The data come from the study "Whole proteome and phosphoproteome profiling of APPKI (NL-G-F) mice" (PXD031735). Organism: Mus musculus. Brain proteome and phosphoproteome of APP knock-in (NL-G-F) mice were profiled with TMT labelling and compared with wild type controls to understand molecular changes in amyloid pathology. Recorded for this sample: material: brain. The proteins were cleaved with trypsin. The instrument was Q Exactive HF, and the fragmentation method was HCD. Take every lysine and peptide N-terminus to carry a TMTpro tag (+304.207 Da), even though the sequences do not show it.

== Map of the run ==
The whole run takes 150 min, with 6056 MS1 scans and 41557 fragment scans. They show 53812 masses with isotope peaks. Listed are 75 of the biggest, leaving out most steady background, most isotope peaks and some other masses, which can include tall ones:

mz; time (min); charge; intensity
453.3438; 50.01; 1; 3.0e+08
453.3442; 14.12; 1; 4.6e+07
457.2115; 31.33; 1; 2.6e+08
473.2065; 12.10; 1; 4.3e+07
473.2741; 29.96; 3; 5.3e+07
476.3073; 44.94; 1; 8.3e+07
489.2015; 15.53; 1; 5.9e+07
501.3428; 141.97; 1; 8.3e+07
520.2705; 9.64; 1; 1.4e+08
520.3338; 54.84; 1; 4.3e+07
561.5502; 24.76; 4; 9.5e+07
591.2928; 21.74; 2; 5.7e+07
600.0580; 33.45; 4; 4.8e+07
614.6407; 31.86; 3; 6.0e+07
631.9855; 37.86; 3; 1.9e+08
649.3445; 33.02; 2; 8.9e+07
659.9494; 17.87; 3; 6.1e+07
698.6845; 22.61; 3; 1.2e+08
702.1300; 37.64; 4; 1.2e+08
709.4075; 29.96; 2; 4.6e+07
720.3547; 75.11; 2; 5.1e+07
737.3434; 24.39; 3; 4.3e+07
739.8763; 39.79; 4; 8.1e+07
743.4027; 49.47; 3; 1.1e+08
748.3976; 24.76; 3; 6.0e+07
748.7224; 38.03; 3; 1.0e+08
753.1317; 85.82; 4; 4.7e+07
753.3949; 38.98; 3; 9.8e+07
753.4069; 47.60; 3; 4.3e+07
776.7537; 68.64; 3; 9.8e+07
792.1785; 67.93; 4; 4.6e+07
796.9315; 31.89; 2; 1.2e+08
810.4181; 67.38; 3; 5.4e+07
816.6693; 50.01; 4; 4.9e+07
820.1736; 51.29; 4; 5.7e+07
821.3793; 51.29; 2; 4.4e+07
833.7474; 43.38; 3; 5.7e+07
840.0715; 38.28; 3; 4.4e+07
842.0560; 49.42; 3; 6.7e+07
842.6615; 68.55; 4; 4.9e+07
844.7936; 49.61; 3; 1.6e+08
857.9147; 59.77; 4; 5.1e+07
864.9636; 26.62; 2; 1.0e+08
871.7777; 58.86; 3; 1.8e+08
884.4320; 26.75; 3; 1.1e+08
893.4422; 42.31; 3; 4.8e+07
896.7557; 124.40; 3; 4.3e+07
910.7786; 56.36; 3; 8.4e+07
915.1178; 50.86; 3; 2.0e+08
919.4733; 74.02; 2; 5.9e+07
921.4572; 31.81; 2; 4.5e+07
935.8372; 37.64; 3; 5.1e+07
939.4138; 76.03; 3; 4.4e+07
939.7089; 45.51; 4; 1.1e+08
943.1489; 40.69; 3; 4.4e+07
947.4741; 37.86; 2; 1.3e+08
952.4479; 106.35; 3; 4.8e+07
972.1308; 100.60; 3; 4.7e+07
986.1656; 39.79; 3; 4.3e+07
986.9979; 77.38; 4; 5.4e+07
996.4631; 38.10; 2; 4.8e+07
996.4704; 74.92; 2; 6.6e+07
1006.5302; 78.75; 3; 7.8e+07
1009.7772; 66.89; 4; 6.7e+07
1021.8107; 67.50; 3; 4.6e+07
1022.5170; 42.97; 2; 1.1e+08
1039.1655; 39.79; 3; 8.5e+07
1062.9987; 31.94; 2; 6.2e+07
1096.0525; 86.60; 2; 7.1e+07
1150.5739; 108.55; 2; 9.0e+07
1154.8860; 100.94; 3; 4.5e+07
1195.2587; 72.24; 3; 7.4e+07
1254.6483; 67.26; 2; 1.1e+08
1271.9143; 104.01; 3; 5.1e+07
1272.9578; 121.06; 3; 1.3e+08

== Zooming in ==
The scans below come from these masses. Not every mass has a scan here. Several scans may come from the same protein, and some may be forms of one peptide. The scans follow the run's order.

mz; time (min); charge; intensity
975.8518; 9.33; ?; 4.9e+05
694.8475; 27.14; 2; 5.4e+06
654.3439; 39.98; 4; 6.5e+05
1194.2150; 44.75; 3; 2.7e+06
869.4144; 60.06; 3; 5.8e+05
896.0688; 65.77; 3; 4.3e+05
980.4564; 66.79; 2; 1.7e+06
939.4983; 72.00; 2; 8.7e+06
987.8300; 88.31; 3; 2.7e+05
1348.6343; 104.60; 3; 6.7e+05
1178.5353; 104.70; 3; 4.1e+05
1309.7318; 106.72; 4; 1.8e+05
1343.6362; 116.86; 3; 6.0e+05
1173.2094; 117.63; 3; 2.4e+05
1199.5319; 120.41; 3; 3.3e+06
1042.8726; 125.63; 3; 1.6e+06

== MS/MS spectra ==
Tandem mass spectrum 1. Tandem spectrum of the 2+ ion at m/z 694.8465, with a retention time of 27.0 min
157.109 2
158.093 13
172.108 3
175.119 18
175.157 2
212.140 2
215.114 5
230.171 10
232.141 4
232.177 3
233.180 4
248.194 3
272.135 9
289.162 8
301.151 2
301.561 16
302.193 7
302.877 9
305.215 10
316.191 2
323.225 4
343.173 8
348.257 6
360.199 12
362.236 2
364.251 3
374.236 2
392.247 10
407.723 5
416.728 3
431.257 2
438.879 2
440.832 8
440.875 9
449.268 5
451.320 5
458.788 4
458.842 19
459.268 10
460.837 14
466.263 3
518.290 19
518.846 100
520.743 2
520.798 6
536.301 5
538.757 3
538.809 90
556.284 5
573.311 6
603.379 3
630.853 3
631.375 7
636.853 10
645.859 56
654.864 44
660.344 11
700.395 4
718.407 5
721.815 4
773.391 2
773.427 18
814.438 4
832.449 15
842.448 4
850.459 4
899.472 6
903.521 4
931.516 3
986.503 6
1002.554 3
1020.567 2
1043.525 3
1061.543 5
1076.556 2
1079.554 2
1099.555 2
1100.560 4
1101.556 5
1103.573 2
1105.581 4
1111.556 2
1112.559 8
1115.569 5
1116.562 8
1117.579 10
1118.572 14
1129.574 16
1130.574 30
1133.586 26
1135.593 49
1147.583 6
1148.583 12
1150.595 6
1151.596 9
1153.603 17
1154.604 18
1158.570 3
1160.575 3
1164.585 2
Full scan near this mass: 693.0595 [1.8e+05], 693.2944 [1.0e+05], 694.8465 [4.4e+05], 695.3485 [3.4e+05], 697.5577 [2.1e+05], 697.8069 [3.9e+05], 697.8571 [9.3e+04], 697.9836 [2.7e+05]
Ions assigned: 175.12 y1, 232.14 y2, 289.16 y3, 360.20 y4, 459.27 y5, 573.31 y6, 660.34 y7, 773.43 y8, 392.25 b1, 449.27 b2, 157.11 y1-H2O, 158.09 y1-NH3, 215.11 y2-NH3, 272.14 y3-NH3, 343.17 y4-NH3, 556.28 y6-NH3, 842.45 y9-H3PO4, 899.47 y10-H3PO4, 431.26 b2-H2O, 518.29 b3-H3PO4, 631.38 b4-H3PO4, 718.41 b5-H3PO4, 832.45 b6-H3PO4, 931.52 b7-H3PO4, 1002.55 b8-H3PO4, 364.25 a1, 645.86 prec-H3PO4 2+, 301.15 int SNV, 305.22 intact tag
Peptide candidates:
1. SGS[Phospho]LSNVAGGR, probability 0.99
Protein: Caskin-1 (Caskin1, Q6P9K8)

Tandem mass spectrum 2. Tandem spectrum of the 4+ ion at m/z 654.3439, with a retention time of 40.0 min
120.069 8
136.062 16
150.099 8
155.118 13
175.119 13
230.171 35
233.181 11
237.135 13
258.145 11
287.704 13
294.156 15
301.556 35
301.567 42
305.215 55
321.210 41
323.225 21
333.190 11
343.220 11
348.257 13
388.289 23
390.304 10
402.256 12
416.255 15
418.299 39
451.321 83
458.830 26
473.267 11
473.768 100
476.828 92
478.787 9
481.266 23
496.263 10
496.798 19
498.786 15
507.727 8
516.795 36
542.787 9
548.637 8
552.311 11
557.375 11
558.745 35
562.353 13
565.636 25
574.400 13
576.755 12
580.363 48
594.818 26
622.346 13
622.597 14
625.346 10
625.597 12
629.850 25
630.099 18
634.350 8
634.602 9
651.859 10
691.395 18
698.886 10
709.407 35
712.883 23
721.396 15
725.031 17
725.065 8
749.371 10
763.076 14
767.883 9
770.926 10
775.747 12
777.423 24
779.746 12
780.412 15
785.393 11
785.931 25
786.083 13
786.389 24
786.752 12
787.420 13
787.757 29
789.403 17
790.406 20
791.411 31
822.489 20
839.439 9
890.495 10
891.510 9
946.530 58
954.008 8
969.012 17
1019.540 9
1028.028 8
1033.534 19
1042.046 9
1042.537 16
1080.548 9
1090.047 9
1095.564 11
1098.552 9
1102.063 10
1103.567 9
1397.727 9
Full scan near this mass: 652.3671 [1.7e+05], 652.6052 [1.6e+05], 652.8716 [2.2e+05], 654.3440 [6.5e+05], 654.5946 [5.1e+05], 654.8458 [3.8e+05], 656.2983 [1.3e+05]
Ions assigned: 451.32 y1, 580.36 y2, 709.41 y3, 822.49 y4, 418.30 b1, 574.40 b2, 287.70 b2 2+, 416.26 b4 2+, 946.53 b5, 473.77 b5 2+, 594.82 b8 2+, 721.40 b10 2+, 481.27 b10 3+, 562.35 y2-H2O, 691.40 y3-H2O, 891.51 y5-H3PO4, 785.93 y12-H3PO4 2+, 557.38 b2-NH3, 343.22 b3-NH3 2+, 712.88 b10-NH3 2+, 969.01 b15-H3PO4 2+, 1033.53 b16-H3PO4 2+, 390.30 a1, 629.85 prec-H3PO4 4+, 305.22 intact tag, 630.10 prec-H3PO4 4+ isotope
Peptide candidates:
1. IRQEDGQGPRPSS[Phospho]IEEK, probability 0.70
2. IRQEDGQGPRPS[Phospho]SIEEK, probability 0.30
Localization is not certain.
Protein: Caskin-1 (Caskin1, Q6P9K8)

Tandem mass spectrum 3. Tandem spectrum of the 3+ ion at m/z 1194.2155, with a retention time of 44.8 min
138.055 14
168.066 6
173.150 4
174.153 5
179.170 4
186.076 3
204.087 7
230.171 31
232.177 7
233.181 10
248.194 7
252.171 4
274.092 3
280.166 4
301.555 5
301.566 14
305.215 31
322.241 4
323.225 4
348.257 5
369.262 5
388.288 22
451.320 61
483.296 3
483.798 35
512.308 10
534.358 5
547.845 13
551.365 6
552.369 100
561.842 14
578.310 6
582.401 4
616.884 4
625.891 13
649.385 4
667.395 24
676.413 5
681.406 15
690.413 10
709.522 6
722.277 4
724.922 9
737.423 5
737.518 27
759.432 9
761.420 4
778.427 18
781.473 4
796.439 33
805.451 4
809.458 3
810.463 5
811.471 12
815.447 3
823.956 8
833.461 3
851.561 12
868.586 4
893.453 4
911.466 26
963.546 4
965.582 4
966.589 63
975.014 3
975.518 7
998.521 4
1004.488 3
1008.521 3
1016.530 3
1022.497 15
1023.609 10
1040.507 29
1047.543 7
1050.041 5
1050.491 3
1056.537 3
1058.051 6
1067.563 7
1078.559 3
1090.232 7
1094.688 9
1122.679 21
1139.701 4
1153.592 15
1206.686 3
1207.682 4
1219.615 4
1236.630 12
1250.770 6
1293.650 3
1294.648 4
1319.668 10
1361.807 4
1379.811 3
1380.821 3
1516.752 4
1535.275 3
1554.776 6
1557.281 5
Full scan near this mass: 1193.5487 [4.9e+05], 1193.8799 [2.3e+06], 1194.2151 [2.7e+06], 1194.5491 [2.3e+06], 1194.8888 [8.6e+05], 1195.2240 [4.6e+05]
Ions assigned: nothing assigned
Peptide candidates: none found

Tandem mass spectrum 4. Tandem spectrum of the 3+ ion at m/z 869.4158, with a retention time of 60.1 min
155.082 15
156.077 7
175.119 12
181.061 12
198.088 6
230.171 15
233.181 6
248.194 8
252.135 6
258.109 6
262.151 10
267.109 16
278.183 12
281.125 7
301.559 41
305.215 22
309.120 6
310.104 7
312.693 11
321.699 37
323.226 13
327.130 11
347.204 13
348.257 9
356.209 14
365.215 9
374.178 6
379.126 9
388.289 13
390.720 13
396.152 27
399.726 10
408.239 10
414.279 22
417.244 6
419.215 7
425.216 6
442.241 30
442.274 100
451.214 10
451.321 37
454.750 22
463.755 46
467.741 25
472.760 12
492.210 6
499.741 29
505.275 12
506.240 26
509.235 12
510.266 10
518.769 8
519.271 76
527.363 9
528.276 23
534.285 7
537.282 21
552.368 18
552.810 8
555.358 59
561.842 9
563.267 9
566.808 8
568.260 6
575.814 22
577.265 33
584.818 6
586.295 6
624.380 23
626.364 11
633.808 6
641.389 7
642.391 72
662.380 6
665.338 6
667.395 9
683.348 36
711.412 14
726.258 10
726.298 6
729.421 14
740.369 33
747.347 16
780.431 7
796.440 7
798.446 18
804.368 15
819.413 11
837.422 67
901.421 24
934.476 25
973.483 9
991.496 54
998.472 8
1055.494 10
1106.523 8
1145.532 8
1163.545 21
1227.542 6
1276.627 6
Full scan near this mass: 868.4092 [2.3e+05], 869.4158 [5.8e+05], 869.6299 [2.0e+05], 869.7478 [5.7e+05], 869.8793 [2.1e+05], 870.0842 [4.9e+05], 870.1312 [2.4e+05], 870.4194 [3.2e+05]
Ions assigned: 175.12 y1, 262.15 y2, 506.24 y4, 747.35 y7, 374.18 y7 2+, 804.37 y8, 901.42 y9, 451.21 y9 2+, 998.47 y10, 499.74 y10 2+, 1055.49 y11, 1227.54 y13, 442.27 b1, 555.36 b2, 278.18 b2 2+, 642.39 b3, 321.70 b3 2+, 729.42 b4, 365.22 b4 2+, 577.27 b7 2+, 633.81 b8 2+, 442.24 y4-CH4SO, 586.30 y6-CH4SO, 683.35 y7-CH4SO, 740.37 y8-CH4SO, 837.42 y9-CH4SO, 419.22 y9-CH4SO 2+, 934.48 y10-CH4SO, 467.74 y10-CH4SO 2+, 991.50 y11-CH4SO, 1106.52 y12-CH4SO, 1163.55 y13-CH4SO, 1276.63 y14-CH4SO, 624.38 b3-H2O, 312.69 b3-H2O 2+, 711.41 b4-H2O, 356.21 b4-H2O 2+, 798.45 b5-H3PO4, 399.73 b5-H3PO4 2+, 463.76 b6-H3PO4 2+, 528.28 b7-H3PO4 2+, 568.26 b7-H2O 2+, 584.82 b8-H3PO4 2+, 414.28 a1, 527.36 a2, 155.08 int GP, 252.14 int GPP, 258.11 int QE, 327.13 int GDGP, 305.22 intact tag
Peptide candidates:
1. HISSS[Phospho]QELLGDGPPGPGSPM[Oxidation]SR, probability 0.95
Protein: Caskin-1 (Caskin1, Q6P9K8)

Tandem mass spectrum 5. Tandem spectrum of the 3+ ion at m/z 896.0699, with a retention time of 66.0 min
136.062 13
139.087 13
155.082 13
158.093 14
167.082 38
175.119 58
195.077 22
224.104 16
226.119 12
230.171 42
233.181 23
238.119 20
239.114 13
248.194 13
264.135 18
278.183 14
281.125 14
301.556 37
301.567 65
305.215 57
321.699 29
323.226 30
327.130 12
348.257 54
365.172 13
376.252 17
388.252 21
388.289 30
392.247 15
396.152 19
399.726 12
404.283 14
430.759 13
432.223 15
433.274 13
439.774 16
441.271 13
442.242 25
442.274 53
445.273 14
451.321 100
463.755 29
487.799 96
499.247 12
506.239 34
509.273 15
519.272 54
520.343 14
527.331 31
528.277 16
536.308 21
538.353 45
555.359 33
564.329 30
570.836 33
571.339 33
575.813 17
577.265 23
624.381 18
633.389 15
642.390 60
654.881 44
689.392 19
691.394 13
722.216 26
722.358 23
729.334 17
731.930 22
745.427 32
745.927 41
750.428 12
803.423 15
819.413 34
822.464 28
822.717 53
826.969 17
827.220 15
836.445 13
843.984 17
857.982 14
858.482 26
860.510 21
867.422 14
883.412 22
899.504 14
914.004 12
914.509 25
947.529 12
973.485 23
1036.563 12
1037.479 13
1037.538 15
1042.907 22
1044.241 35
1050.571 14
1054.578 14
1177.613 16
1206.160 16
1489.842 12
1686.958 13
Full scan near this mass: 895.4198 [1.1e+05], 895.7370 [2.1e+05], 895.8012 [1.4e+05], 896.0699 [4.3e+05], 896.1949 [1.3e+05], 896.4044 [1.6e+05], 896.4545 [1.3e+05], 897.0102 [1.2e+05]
Compared with scan 4, this peptide measures about 79.96 Da heavier. Recurring here: that scan's b1, b2, b2 2+, b3, b3 2+, b7 2+, y1 and y4.
Ions assigned: 175.12 y1, 506.24 y4, 442.27 b1, 555.36 b2, 278.18 b2 2+, 642.39 b3, 321.70 b3 2+, 577.27 b7 2+, 158.09 y1-NH3, 442.24 y4-CH4SO, 729.33 y7-H3PO4, 365.17 y7-H3PO4 2+, 883.41 y9-H3PO4, 1037.48 y11-H3PO4, 624.38 b3-H2O, 399.73 b5-H3PO4 2+, 463.76 b6-H3PO4 2+, 528.28 b7-H3PO4 2+, 305.22 intact tag
Peptide candidates:
1. HISSS[Phospho]QELLGDGPPGPGS[Phospho]PM[Oxidation]SR, probability 0.70
2. HISS[Phospho]SQELLGDGPPGPGS[Phospho]PM[Oxidation]SR, probability 0.25
Localization is not certain.
Protein: Caskin-1 (Caskin1, Q6P9K8)

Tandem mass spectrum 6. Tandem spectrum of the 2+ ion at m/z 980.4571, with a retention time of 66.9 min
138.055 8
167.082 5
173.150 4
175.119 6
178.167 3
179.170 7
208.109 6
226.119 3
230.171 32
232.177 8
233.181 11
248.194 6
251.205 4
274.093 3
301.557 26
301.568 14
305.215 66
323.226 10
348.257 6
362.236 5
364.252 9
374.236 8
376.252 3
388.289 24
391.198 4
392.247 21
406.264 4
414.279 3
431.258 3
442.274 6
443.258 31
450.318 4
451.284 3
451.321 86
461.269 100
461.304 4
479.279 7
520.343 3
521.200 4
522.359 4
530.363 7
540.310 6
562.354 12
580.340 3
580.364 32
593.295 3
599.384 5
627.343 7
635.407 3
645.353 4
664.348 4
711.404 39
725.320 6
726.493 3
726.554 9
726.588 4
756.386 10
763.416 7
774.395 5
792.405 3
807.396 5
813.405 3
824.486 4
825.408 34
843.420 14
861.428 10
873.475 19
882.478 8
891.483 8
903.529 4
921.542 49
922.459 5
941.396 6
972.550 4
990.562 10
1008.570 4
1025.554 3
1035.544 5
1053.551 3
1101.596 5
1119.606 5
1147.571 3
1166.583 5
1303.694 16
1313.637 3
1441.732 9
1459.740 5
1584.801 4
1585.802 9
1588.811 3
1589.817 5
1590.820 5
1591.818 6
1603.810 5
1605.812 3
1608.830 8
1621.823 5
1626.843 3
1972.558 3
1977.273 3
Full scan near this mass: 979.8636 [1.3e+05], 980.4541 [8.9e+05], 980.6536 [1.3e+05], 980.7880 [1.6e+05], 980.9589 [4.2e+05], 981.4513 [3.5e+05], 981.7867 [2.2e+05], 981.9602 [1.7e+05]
Ions assigned: 451.32 y1, 580.36 y2, 711.40 y3, 824.49 y4, 921.54 y5, 392.25 b1, 562.35 y2-H2O, 903.53 y5-H2O, 990.56 y6-H3PO4, 1119.61 y7-H3PO4, 1303.69 y9-H3PO4, 645.35 b4-H3PO4, 725.32 b4-H2O, 774.40 b5-H3PO4, 941.40 b6-H3PO4, 364.25 a1, 305.22 intact tag
Peptide candidates:
1. SS[Phospho]PSES[Phospho]PLMEK, probability 0.90
2. SSPS[Phospho]ES[Phospho]PLMEK, probability 0.05
Localization is not certain.
Protein: Sodium-dependent phosphate transporter 1 (Slc20a1, Q61609)

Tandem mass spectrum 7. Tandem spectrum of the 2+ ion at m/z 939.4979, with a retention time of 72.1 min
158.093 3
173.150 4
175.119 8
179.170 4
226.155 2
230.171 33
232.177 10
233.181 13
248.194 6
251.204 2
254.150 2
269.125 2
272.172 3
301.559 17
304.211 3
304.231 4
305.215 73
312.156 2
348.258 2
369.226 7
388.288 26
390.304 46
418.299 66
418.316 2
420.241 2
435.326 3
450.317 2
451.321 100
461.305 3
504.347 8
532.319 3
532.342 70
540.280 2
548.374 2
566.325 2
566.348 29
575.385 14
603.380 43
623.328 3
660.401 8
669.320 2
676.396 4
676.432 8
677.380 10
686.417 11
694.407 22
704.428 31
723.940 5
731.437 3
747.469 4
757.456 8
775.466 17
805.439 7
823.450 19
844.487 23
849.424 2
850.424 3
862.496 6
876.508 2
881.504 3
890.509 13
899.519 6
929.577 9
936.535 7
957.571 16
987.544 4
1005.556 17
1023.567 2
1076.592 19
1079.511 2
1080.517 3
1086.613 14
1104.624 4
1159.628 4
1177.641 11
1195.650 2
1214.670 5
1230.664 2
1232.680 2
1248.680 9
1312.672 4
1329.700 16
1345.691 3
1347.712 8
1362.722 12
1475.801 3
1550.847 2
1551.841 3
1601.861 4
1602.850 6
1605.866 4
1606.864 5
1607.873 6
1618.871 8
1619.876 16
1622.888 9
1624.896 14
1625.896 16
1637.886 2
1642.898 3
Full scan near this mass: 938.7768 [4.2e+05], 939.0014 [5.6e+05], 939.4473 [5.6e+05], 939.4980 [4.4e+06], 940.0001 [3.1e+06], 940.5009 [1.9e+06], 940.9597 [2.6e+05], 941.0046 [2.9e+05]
Ions assigned: 451.32 y1, 566.35 y2, 694.41 y3, 823.45 y4, 936.54 y5, 418.30 b1, 532.34 b2, 603.38 b3, 704.43 b4, 775.47 b5, 676.40 y3-H2O, 677.38 y3-NH3, 805.44 y4-H2O, 1005.56 y6-H3PO4, 1076.59 y7-H3PO4, 1177.64 y8-H3PO4, 1248.68 y9-H3PO4, 1362.72 y10-H3PO4, 686.42 b4-H2O, 757.46 b5-H2O, 844.49 b6-H3PO4, 957.57 b7-H3PO4, 1086.61 b8-H3PO4, 1214.67 b9-H3PO4, 1329.70 b10-H3PO4, 390.30 a1, 504.35 a2, 575.39 a3, 676.43 a4, 747.47 a5, 890.51 prec-H3PO4 2+, 305.22 intact tag
Peptide candidates:
1. LNATAS[Phospho]LEQDK, probability 0.99
Protein: Wolframin (Wfs1, P56695)

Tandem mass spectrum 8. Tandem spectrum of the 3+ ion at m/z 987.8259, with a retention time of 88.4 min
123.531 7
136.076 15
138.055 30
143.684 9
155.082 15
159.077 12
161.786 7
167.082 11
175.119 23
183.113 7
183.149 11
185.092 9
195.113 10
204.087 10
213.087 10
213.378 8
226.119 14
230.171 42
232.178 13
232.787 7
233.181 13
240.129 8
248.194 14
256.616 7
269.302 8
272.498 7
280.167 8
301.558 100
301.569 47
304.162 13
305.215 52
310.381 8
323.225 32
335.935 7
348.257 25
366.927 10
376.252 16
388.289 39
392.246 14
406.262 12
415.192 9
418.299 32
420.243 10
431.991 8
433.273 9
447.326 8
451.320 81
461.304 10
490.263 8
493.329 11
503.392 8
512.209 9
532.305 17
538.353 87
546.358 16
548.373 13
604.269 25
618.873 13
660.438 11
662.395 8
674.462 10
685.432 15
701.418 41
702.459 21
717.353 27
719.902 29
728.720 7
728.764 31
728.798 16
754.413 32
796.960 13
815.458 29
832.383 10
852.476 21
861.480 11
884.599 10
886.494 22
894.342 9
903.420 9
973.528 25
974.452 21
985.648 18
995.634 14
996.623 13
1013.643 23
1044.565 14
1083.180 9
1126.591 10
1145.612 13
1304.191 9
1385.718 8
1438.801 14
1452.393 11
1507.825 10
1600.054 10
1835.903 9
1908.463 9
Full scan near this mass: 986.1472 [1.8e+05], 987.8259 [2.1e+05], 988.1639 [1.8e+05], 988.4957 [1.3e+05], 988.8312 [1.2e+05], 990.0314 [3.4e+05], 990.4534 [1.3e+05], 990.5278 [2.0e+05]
Ions assigned: 451.32 y1, 538.35 y2, 701.42 y3, 815.46 y4, 886.49 y5, 973.53 y6, 1044.57 y7, 1145.61 y8, 418.30 b1, 546.36 b2, 702.46 b3, 1013.64 b6, 685.43 b3-NH3, 995.63 b6-H2O, 996.62 b6-NH3, 618.87 b9-H3PO4 2+, 662.40 b10-H3PO4 2+, 1438.80 b11-H3PO4, 719.90 b11-H3PO4 2+, 674.46 a3, 985.65 a6, 136.08 Y immonium, 305.22 intact tag
Peptide candidates:
1. LQRPLTPGS[Phospho]SDS[Phospho]LTASANYSK, probability 0.85
2. LQRPLTPGSS[Phospho]DS[Phospho]LTASANYSK, probability 0.05
Localization is not certain.
Protein: Triple functional domain protein (Trio, Q0KL02)

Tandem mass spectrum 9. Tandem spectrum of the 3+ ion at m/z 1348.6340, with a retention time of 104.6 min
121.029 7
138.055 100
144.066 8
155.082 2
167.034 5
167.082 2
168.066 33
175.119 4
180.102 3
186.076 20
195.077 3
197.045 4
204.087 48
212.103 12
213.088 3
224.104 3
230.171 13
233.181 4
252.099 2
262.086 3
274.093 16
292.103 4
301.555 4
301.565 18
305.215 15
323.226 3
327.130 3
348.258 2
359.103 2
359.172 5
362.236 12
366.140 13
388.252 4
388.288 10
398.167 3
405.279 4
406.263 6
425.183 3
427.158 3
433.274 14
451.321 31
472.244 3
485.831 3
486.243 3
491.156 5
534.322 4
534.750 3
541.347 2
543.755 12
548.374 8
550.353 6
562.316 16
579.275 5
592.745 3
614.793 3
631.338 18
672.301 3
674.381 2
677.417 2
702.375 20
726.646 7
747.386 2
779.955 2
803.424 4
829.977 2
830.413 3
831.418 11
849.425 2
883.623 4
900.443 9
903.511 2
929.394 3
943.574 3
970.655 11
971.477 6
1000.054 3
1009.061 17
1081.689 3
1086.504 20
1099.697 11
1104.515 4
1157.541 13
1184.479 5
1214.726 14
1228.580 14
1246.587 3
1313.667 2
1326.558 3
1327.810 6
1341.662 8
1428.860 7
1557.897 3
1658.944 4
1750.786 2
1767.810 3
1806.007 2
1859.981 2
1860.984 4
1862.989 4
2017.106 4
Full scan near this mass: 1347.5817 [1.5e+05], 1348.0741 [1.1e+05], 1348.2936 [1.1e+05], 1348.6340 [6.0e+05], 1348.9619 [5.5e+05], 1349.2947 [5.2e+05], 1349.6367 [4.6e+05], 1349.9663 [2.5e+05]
Ions assigned: 451.32 y1, 883.62 y2, 970.66 y3, 485.83 y3 2+, 1099.70 y4, 550.35 y4 2+, 1214.73 y5, 1327.81 y6, 1428.86 y7, 1557.90 y8, 1658.94 y9, 829.98 y9 2+, 1806.01 y10, 903.51 y10 2+, 2017.11 y12, 1009.06 y12 2+, 362.24 b1, 433.27 b2, 562.32 b3, 929.39 b6, 1081.69 y4-H2O, 541.35 y4-H2O 2+, 1000.05 y12-H2O 2+, 631.34 b4-H3PO4, 702.38 b5-H3PO4, 831.42 b6-H3PO4, 1184.48 b9-H3PO4, 1326.56 b11-H3PO4, 405.28 a2, 534.32 a3, 327.13 int NDP, 359.17 int PNF, 491.16 int M[Oxidation]NND, 305.22 intact tag
Peptide candidates:
1. GAES[Phospho]AES[Phospho]ADAAIM[Oxidation]NNDPNFTETIDESKK, probability 0.99
Protein: Contactin-associated protein-like 2 (Cntnap2, Q9CPW0)

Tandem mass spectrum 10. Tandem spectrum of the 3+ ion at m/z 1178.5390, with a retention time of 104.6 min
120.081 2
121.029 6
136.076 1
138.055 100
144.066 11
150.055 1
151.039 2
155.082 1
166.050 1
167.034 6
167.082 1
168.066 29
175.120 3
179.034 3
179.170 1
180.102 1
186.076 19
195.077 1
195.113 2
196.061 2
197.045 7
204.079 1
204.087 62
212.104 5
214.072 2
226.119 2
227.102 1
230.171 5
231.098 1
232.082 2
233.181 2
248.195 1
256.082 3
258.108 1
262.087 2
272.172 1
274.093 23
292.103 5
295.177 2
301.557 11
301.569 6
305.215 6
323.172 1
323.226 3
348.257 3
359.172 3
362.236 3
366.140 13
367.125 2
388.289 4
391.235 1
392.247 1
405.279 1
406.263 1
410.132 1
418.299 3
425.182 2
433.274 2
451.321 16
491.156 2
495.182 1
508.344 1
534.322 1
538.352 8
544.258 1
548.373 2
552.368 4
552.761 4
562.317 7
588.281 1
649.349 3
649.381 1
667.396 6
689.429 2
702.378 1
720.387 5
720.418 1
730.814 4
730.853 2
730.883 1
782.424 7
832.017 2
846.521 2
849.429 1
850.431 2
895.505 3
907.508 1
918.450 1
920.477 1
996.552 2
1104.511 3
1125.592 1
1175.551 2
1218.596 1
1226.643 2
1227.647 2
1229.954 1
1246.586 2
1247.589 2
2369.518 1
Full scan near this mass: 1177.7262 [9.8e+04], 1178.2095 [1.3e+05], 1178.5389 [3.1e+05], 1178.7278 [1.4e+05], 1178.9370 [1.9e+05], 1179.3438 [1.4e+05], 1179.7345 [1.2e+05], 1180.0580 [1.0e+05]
Ions assigned: 451.32 y1, 538.35 y2, 667.40 y3, 782.42 y4, 895.51 y5, 996.55 y6, 1125.59 y7, 1226.64 y8, 362.24 b1, 433.27 b2, 562.32 b3, 649.35 b4, 720.39 b5, 849.43 b6, 649.38 y3-H2O, 702.38 b5-H2O, 918.45 b7-H3PO4, 1104.51 b9-H3PO4, 1175.55 b10-H3PO4, 1246.59 b11-H3PO4, 405.28 a2, 534.32 a3, 120.08 F immonium, 305.22 intact tag, 850.43 b6 isotope, 1227.65 y8 isotope, 1247.59 b11-H3PO4 isotope
Peptide candidates:
1. GAESAES[Phospho]ADAAIM[Oxidation]NNDPNFTETIDESK picked at isotope +2, probability 0.65
2. GAESAES[Phospho]ADAAIM[Oxidation]NN[Deamidated]DPNFTETIDESK picked at isotope +1, probability 0.10
3. GAESAES[Phospho]ADAAIM[Oxidation]N[Deamidated]NDPNFTETIDESK picked at isotope +1, probability 0.10
4. GAESAES[Phospho]ADAAIM[Oxidation]NNDPN[Deamidated]FTETIDESK picked at isotope +1, probability 0.05
Deamidation and a 13C precursor both add about 1 Da.
Protein: Contactin-associated protein-like 2 (Cntnap2, Q9CPW0)

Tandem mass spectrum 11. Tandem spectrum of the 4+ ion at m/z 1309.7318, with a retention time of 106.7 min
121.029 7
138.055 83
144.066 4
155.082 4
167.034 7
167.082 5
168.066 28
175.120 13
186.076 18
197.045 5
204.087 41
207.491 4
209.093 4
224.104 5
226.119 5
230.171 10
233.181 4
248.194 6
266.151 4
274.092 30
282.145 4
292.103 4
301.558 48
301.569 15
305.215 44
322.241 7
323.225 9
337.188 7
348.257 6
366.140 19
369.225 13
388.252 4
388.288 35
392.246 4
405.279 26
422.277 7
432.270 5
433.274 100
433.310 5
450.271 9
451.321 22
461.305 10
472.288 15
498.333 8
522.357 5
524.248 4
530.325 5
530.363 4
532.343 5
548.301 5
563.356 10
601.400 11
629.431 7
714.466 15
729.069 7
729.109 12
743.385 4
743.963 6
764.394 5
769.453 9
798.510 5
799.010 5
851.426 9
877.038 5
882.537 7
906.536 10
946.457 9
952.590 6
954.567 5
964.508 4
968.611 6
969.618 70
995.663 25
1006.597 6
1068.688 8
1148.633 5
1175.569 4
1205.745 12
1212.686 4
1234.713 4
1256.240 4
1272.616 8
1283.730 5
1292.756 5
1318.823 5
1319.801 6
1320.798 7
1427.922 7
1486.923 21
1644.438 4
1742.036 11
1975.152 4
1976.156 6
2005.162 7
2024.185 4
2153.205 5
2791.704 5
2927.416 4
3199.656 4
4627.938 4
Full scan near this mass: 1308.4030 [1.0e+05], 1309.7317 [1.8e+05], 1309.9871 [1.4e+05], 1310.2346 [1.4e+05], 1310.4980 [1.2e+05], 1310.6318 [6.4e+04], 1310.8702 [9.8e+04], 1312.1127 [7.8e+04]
Ions assigned: 175.12 y1, 369.23 y3, 969.62 y6, 1068.69 y7, 1205.75 y8, 1318.82 y9, 1486.92 y11, 743.96 y11 2+, 1742.04 y14, 433.27 b1, 530.33 b2, 769.45 b5, 882.54 b6, 1427.92 b8, 714.47 b8 2+, 798.51 b10 2+, 952.59 y6-NH3, 954.57 y16-H3PO4 2+, 2005.16 y17-H3PO4, 1644.44 y27-H3PO4 2+, 405.28 a1, 266.15 int PPA, 282.15 int PPS, 337.19 int PPAA, 450.27 int PPAAL, 563.36 int PPAALI, 601.40 int KPA, 629.43 int PVK, 305.22 intact tag, 799.01 b10 2+ isotope
Peptide candidates:
1. QPPAALIKPASS[Phospho]PPSQSASPVKPPS[Phospho]PGTPALHVPAKPPR picked at isotope +1, probability 0.35
2. QPPAALIKPASSPPSQSAS[Phospho]PVKPPS[Phospho]PGTPALHVPAKPPR picked at isotope +1, probability 0.15
3. QPPAALIKPAS[Phospho]SPPSQSASPVKPPS[Phospho]PGTPALHVPAKPPR picked at isotope +1, probability 0.10
4. QPPAALIKPASSPPSQS[Phospho]ASPVKPPS[Phospho]PGTPALHVPAKPPR picked at isotope +1, probability 0.05
Localization is not certain.
Protein: Caskin-1 (Caskin1, Q6P9K8), if the peptide is right

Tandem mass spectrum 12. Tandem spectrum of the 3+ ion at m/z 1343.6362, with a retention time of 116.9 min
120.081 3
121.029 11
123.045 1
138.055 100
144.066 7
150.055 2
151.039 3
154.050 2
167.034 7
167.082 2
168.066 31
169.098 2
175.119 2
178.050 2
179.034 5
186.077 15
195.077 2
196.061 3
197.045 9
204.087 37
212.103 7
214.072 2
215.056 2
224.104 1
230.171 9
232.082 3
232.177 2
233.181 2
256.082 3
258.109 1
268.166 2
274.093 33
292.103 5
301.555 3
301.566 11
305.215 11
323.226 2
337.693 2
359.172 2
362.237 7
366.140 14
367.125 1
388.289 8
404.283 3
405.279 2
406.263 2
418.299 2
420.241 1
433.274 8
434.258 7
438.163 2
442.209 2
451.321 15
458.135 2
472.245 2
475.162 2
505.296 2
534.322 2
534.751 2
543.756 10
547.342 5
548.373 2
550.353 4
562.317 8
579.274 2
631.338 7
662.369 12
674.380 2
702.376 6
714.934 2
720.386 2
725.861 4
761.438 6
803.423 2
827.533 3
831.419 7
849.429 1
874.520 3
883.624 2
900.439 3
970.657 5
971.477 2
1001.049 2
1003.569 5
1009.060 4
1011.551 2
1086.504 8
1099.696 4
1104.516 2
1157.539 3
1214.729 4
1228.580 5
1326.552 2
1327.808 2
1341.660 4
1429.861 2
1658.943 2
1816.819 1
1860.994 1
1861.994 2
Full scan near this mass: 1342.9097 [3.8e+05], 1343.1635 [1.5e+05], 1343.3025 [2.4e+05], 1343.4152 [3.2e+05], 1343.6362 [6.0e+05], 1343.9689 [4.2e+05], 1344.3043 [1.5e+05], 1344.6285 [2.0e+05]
Ions assigned: 451.32 y1, 883.62 y2, 970.66 y3, 1099.70 y4, 550.35 y4 2+, 1214.73 y5, 1327.81 y6, 714.93 y7 2+, 1658.94 y9, 1009.06 y12 2+, 362.24 b1, 433.27 b2, 562.32 b3, 631.34 b4-H3PO4, 702.38 b5-H3PO4, 831.42 b6-H3PO4, 1326.55 b11-H3PO4, 405.28 a2, 534.32 a3, 120.08 F immonium, 305.22 intact tag
Peptide candidates:
1. GAES[Phospho]AES[Phospho]ADAAIMNNDPNFTETIDESKK picked at isotope +1, probability 0.80
2. GAESAES[Phospho]ADAAIMNNDPNFT[Phospho]ETIDESKK picked at isotope +1, probability 0.10
Localization is not certain.
Protein: Contactin-associated protein-like 2 (Cntnap2, Q9CPW0)

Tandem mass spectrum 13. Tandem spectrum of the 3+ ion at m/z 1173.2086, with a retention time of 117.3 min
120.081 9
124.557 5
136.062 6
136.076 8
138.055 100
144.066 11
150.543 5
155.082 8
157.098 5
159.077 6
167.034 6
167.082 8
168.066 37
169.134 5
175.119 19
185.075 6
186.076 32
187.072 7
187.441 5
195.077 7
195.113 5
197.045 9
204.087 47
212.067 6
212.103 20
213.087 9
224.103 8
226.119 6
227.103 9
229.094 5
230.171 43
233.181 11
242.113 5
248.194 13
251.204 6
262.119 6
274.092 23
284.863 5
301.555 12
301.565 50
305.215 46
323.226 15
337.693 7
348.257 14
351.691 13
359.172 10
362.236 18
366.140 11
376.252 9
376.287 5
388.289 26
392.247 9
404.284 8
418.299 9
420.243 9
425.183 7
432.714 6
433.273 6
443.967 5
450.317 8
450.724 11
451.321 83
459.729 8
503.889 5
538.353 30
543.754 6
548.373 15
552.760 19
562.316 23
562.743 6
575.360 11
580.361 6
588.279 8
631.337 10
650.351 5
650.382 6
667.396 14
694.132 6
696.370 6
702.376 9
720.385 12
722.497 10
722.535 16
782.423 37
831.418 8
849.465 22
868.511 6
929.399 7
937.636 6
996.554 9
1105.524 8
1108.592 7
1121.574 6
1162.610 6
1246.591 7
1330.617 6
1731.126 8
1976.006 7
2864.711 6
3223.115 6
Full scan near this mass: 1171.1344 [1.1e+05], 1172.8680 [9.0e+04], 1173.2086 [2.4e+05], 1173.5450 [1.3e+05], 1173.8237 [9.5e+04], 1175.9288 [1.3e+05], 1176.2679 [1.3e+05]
Ions assigned: 451.32 y1, 538.35 y2, 667.40 y3, 782.42 y4, 996.55 y6, 362.24 b1, 433.27 b2, 562.32 b3, 929.40 b6, 631.34 b4-H3PO4, 702.38 b5-H3PO4, 831.42 b6-H3PO4, 1246.59 b11-H3PO4, 359.17 int PNF, 120.08 F immonium, 305.22 intact tag
Peptide candidates:
1. GAES[Phospho]AESADAAIMNNDPNFTETIDESK picked at isotope +2, probability 0.80
2. GAESAES[Phospho]ADAAIMNNDPNFTETIDESK picked at isotope +2, probability 0.10
Localization is not certain.
Protein: Contactin-associated protein-like 2 (Cntnap2, Q9CPW0)

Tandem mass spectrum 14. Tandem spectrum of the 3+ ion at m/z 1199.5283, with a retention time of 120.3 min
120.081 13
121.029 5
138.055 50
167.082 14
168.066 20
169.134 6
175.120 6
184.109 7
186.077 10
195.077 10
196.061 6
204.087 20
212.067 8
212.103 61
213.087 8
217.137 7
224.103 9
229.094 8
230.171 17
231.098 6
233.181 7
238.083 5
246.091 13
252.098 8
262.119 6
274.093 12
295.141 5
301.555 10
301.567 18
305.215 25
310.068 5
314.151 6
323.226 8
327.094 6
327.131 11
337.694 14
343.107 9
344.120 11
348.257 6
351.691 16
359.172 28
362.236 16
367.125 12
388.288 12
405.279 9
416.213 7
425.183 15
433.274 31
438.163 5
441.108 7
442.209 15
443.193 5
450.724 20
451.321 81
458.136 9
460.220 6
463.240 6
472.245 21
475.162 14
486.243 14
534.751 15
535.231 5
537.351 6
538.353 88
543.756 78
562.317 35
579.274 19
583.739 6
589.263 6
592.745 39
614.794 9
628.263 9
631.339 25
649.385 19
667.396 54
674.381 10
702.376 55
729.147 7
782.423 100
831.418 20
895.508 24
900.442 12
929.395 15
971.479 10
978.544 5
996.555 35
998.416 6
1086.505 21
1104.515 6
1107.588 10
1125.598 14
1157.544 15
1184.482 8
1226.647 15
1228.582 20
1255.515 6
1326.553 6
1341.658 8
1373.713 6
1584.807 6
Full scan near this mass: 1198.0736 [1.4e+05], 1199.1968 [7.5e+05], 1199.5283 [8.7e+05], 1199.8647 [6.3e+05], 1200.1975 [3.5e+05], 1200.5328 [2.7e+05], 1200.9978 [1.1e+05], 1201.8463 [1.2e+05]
Ions assigned: 451.32 y1, 538.35 y2, 667.40 y3, 782.42 y4, 895.51 y5, 996.56 y6, 1125.60 y7, 1226.65 y8, 1373.71 y9, 1584.81 y11, 362.24 b1, 433.27 b2, 562.32 b3, 929.40 b6, 649.39 y3-H2O, 978.54 y6-H2O, 1107.59 y7-H2O, 631.34 b4-H3PO4, 702.38 b5-H3PO4, 831.42 b6-H3PO4, 998.42 b7-H3PO4, 1184.48 b9-H3PO4, 1255.52 b10-H3PO4, 1326.55 b11-H3PO4, 405.28 a2, 184.11 int PN-CO, 212.10 int PN, 213.09 int DP, 229.09 int NN, 231.10 int TE, 246.09 int MN, 262.12 int NF, 327.13 int NDP, 344.12 int NND, 359.17 int PNF, 460.22 int PNFT, 475.16 int MNND, 589.26 int PNFTE, 120.08 F immonium, 305.22 intact tag
Peptide candidates:
1. GAES[Phospho]AES[Phospho]ADAAIMNNDPNFTETIDESK picked at isotope +1, probability 0.70
2. GAES[Phospho]AES[Phospho]ADAAIMN[Deamidated]NDPNFTETIDESK, probability 0.15
3. GAES[Phospho]AES[Phospho]ADAAIMNN[Deamidated]DPNFTETIDESK, probability 0.15
Deamidation and a 13C precursor both add about 1 Da.
Protein: Contactin-associated protein-like 2 (Cntnap2, Q9CPW0)

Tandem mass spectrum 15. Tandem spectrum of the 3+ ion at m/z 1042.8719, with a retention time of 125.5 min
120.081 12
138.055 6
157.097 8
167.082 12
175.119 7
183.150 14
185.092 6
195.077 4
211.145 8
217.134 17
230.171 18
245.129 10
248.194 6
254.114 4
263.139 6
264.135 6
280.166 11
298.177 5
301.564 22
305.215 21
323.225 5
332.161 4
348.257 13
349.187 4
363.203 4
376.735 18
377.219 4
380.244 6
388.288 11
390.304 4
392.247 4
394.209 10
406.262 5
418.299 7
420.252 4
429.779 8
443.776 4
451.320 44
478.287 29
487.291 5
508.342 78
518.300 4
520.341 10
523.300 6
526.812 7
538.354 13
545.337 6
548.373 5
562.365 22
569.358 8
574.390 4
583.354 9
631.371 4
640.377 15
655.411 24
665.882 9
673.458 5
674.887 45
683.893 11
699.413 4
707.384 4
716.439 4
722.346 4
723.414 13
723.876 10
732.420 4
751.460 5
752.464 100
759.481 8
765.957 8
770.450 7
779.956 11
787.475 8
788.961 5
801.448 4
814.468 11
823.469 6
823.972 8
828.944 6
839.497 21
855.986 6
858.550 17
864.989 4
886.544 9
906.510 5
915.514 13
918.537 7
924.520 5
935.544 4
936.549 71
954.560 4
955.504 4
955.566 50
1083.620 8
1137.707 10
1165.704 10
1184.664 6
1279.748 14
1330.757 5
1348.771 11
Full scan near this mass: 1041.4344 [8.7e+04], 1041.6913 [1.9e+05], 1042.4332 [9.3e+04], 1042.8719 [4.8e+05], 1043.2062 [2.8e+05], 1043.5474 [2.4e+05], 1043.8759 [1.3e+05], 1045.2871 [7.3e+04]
Ions assigned: 451.32 y1, 508.34 y2, 655.41 y3, 752.46 y4, 376.74 y4 2+, 839.50 y5, 420.25 y5 2+, 936.55 y6, 1083.62 y7, 1184.66 y8, 406.26 b1, 562.37 b2, 716.44 b4, 787.48 b5, 886.54 b6, 443.78 b6 2+, 918.54 y6-H2O, 545.34 b2-NH3, 699.41 b4-NH3, 770.45 b5-NH3, 955.57 b7-H3PO4, 478.29 b7-H3PO4 2+, 526.81 b8-H3PO4 2+, 1165.70 b9-H3PO4, 583.35 b9-H3PO4 2+, 1279.75 b10-H3PO4, 640.38 b10-H3PO4 2+, 723.88 b11-H3PO4 2+, 828.94 b13-H3PO4 2+, 759.48 a5, 858.55 a6, 157.10 int PS-CO, 167.08 int PS-H2O, 183.15 int PL-CO, 185.09 int PS, 211.15 int PL, 217.13 int FP-CO, 245.13 int FP, 280.17 int PLS-H2O, 298.18 int PLS, 332.16 int FPS, 120.08 F immonium, 305.22 intact tag
Peptide candidates:
1. TRPGAVS[Phospho]PLNS[Phospho]PLSTTFPSPFGK, probability 0.40
2. TRPGAVS[Phospho]PLNSPLS[Phospho]TTFPSPFGK, probability 0.35
3. TRPGAVS[Phospho]PLNSPLST[Phospho]TFPSPFGK, probability 0.20
Localization is not certain.
Protein: Triple functional domain protein (Trio, Q0KL02)

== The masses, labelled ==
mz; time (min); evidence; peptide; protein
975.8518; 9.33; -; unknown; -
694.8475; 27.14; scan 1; SGS[Phospho]LSNVAGGR; Caskin1
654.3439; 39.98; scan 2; IRQEDGQGPRPSS[Phospho]IEEK (site uncertain); Caskin1
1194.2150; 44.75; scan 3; unknown; -
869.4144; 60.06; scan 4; HISSS[Phospho]QELLGDGPPGPGSPM[Oxidation]SR; Caskin1
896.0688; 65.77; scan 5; HISSS[Phospho]QELLGDGPPGPGS[Phospho]PM[Oxidation]SR (site uncertain); Caskin1
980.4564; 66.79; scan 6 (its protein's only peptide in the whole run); SS[Phospho]PSES[Phospho]PLMEK (site uncertain); Slc20a1 (rests on one peptide)
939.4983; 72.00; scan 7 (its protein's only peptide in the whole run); LNATAS[Phospho]LEQDK; Wfs1 (rests on one peptide)
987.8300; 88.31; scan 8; LQRPLTPGS[Phospho]SDS[Phospho]LTASANYSK (site uncertain); Trio
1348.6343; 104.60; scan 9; GAES[Phospho]AES[Phospho]ADAAIM[Oxidation]NNDPNFTETIDESKK; Cntnap2
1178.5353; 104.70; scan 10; GAESAES[Phospho]ADAAIM[Oxidation]NNDPNFTETIDESK picked at isotope +2 (uncertain); Cntnap2
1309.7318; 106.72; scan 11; QPPAALIKPASS[Phospho]PPSQSASPVKPPS[Phospho]PGTPALHVPAKPPR picked at isotope +1 (only a guess); Caskin1, if the peptide is right
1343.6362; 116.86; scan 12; GAES[Phospho]AES[Phospho]ADAAIMNNDPNFTETIDESKK picked at isotope +1 (site uncertain); Cntnap2
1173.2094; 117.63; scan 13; GAES[Phospho]AESADAAIMNNDPNFTETIDESK picked at isotope +2 (site uncertain); Cntnap2
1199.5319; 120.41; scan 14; GAES[Phospho]AES[Phospho]ADAAIMNNDPNFTETIDESK picked at isotope +1 (uncertain); Cntnap2
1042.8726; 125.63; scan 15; TRPGAVS[Phospho]PLNS[Phospho]PLSTTFPSPFGK (site uncertain); Trio

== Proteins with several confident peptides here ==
- Scans 1, 2, 4 and 5: 3 peptides of Caskin-1 (Caskin1, Q6P9K8). These scans cover residues 388-398, 706-727 and 1390-1406 of its 1431 residues. Scan 11 may belong here too.
- Scans 8 and 15: 2 peptides of Triple functional domain protein (Trio, Q0KL02). These scans cover residues 512-532 and 2452-2474 of its 3102 residues.
- Scans 9, 10, 12, 13 and 14: 2 peptides of Contactin-associated protein-like 2 (Cntnap2, Q9CPW0). These scans cover residues 1301-1328 of its 1332 residues.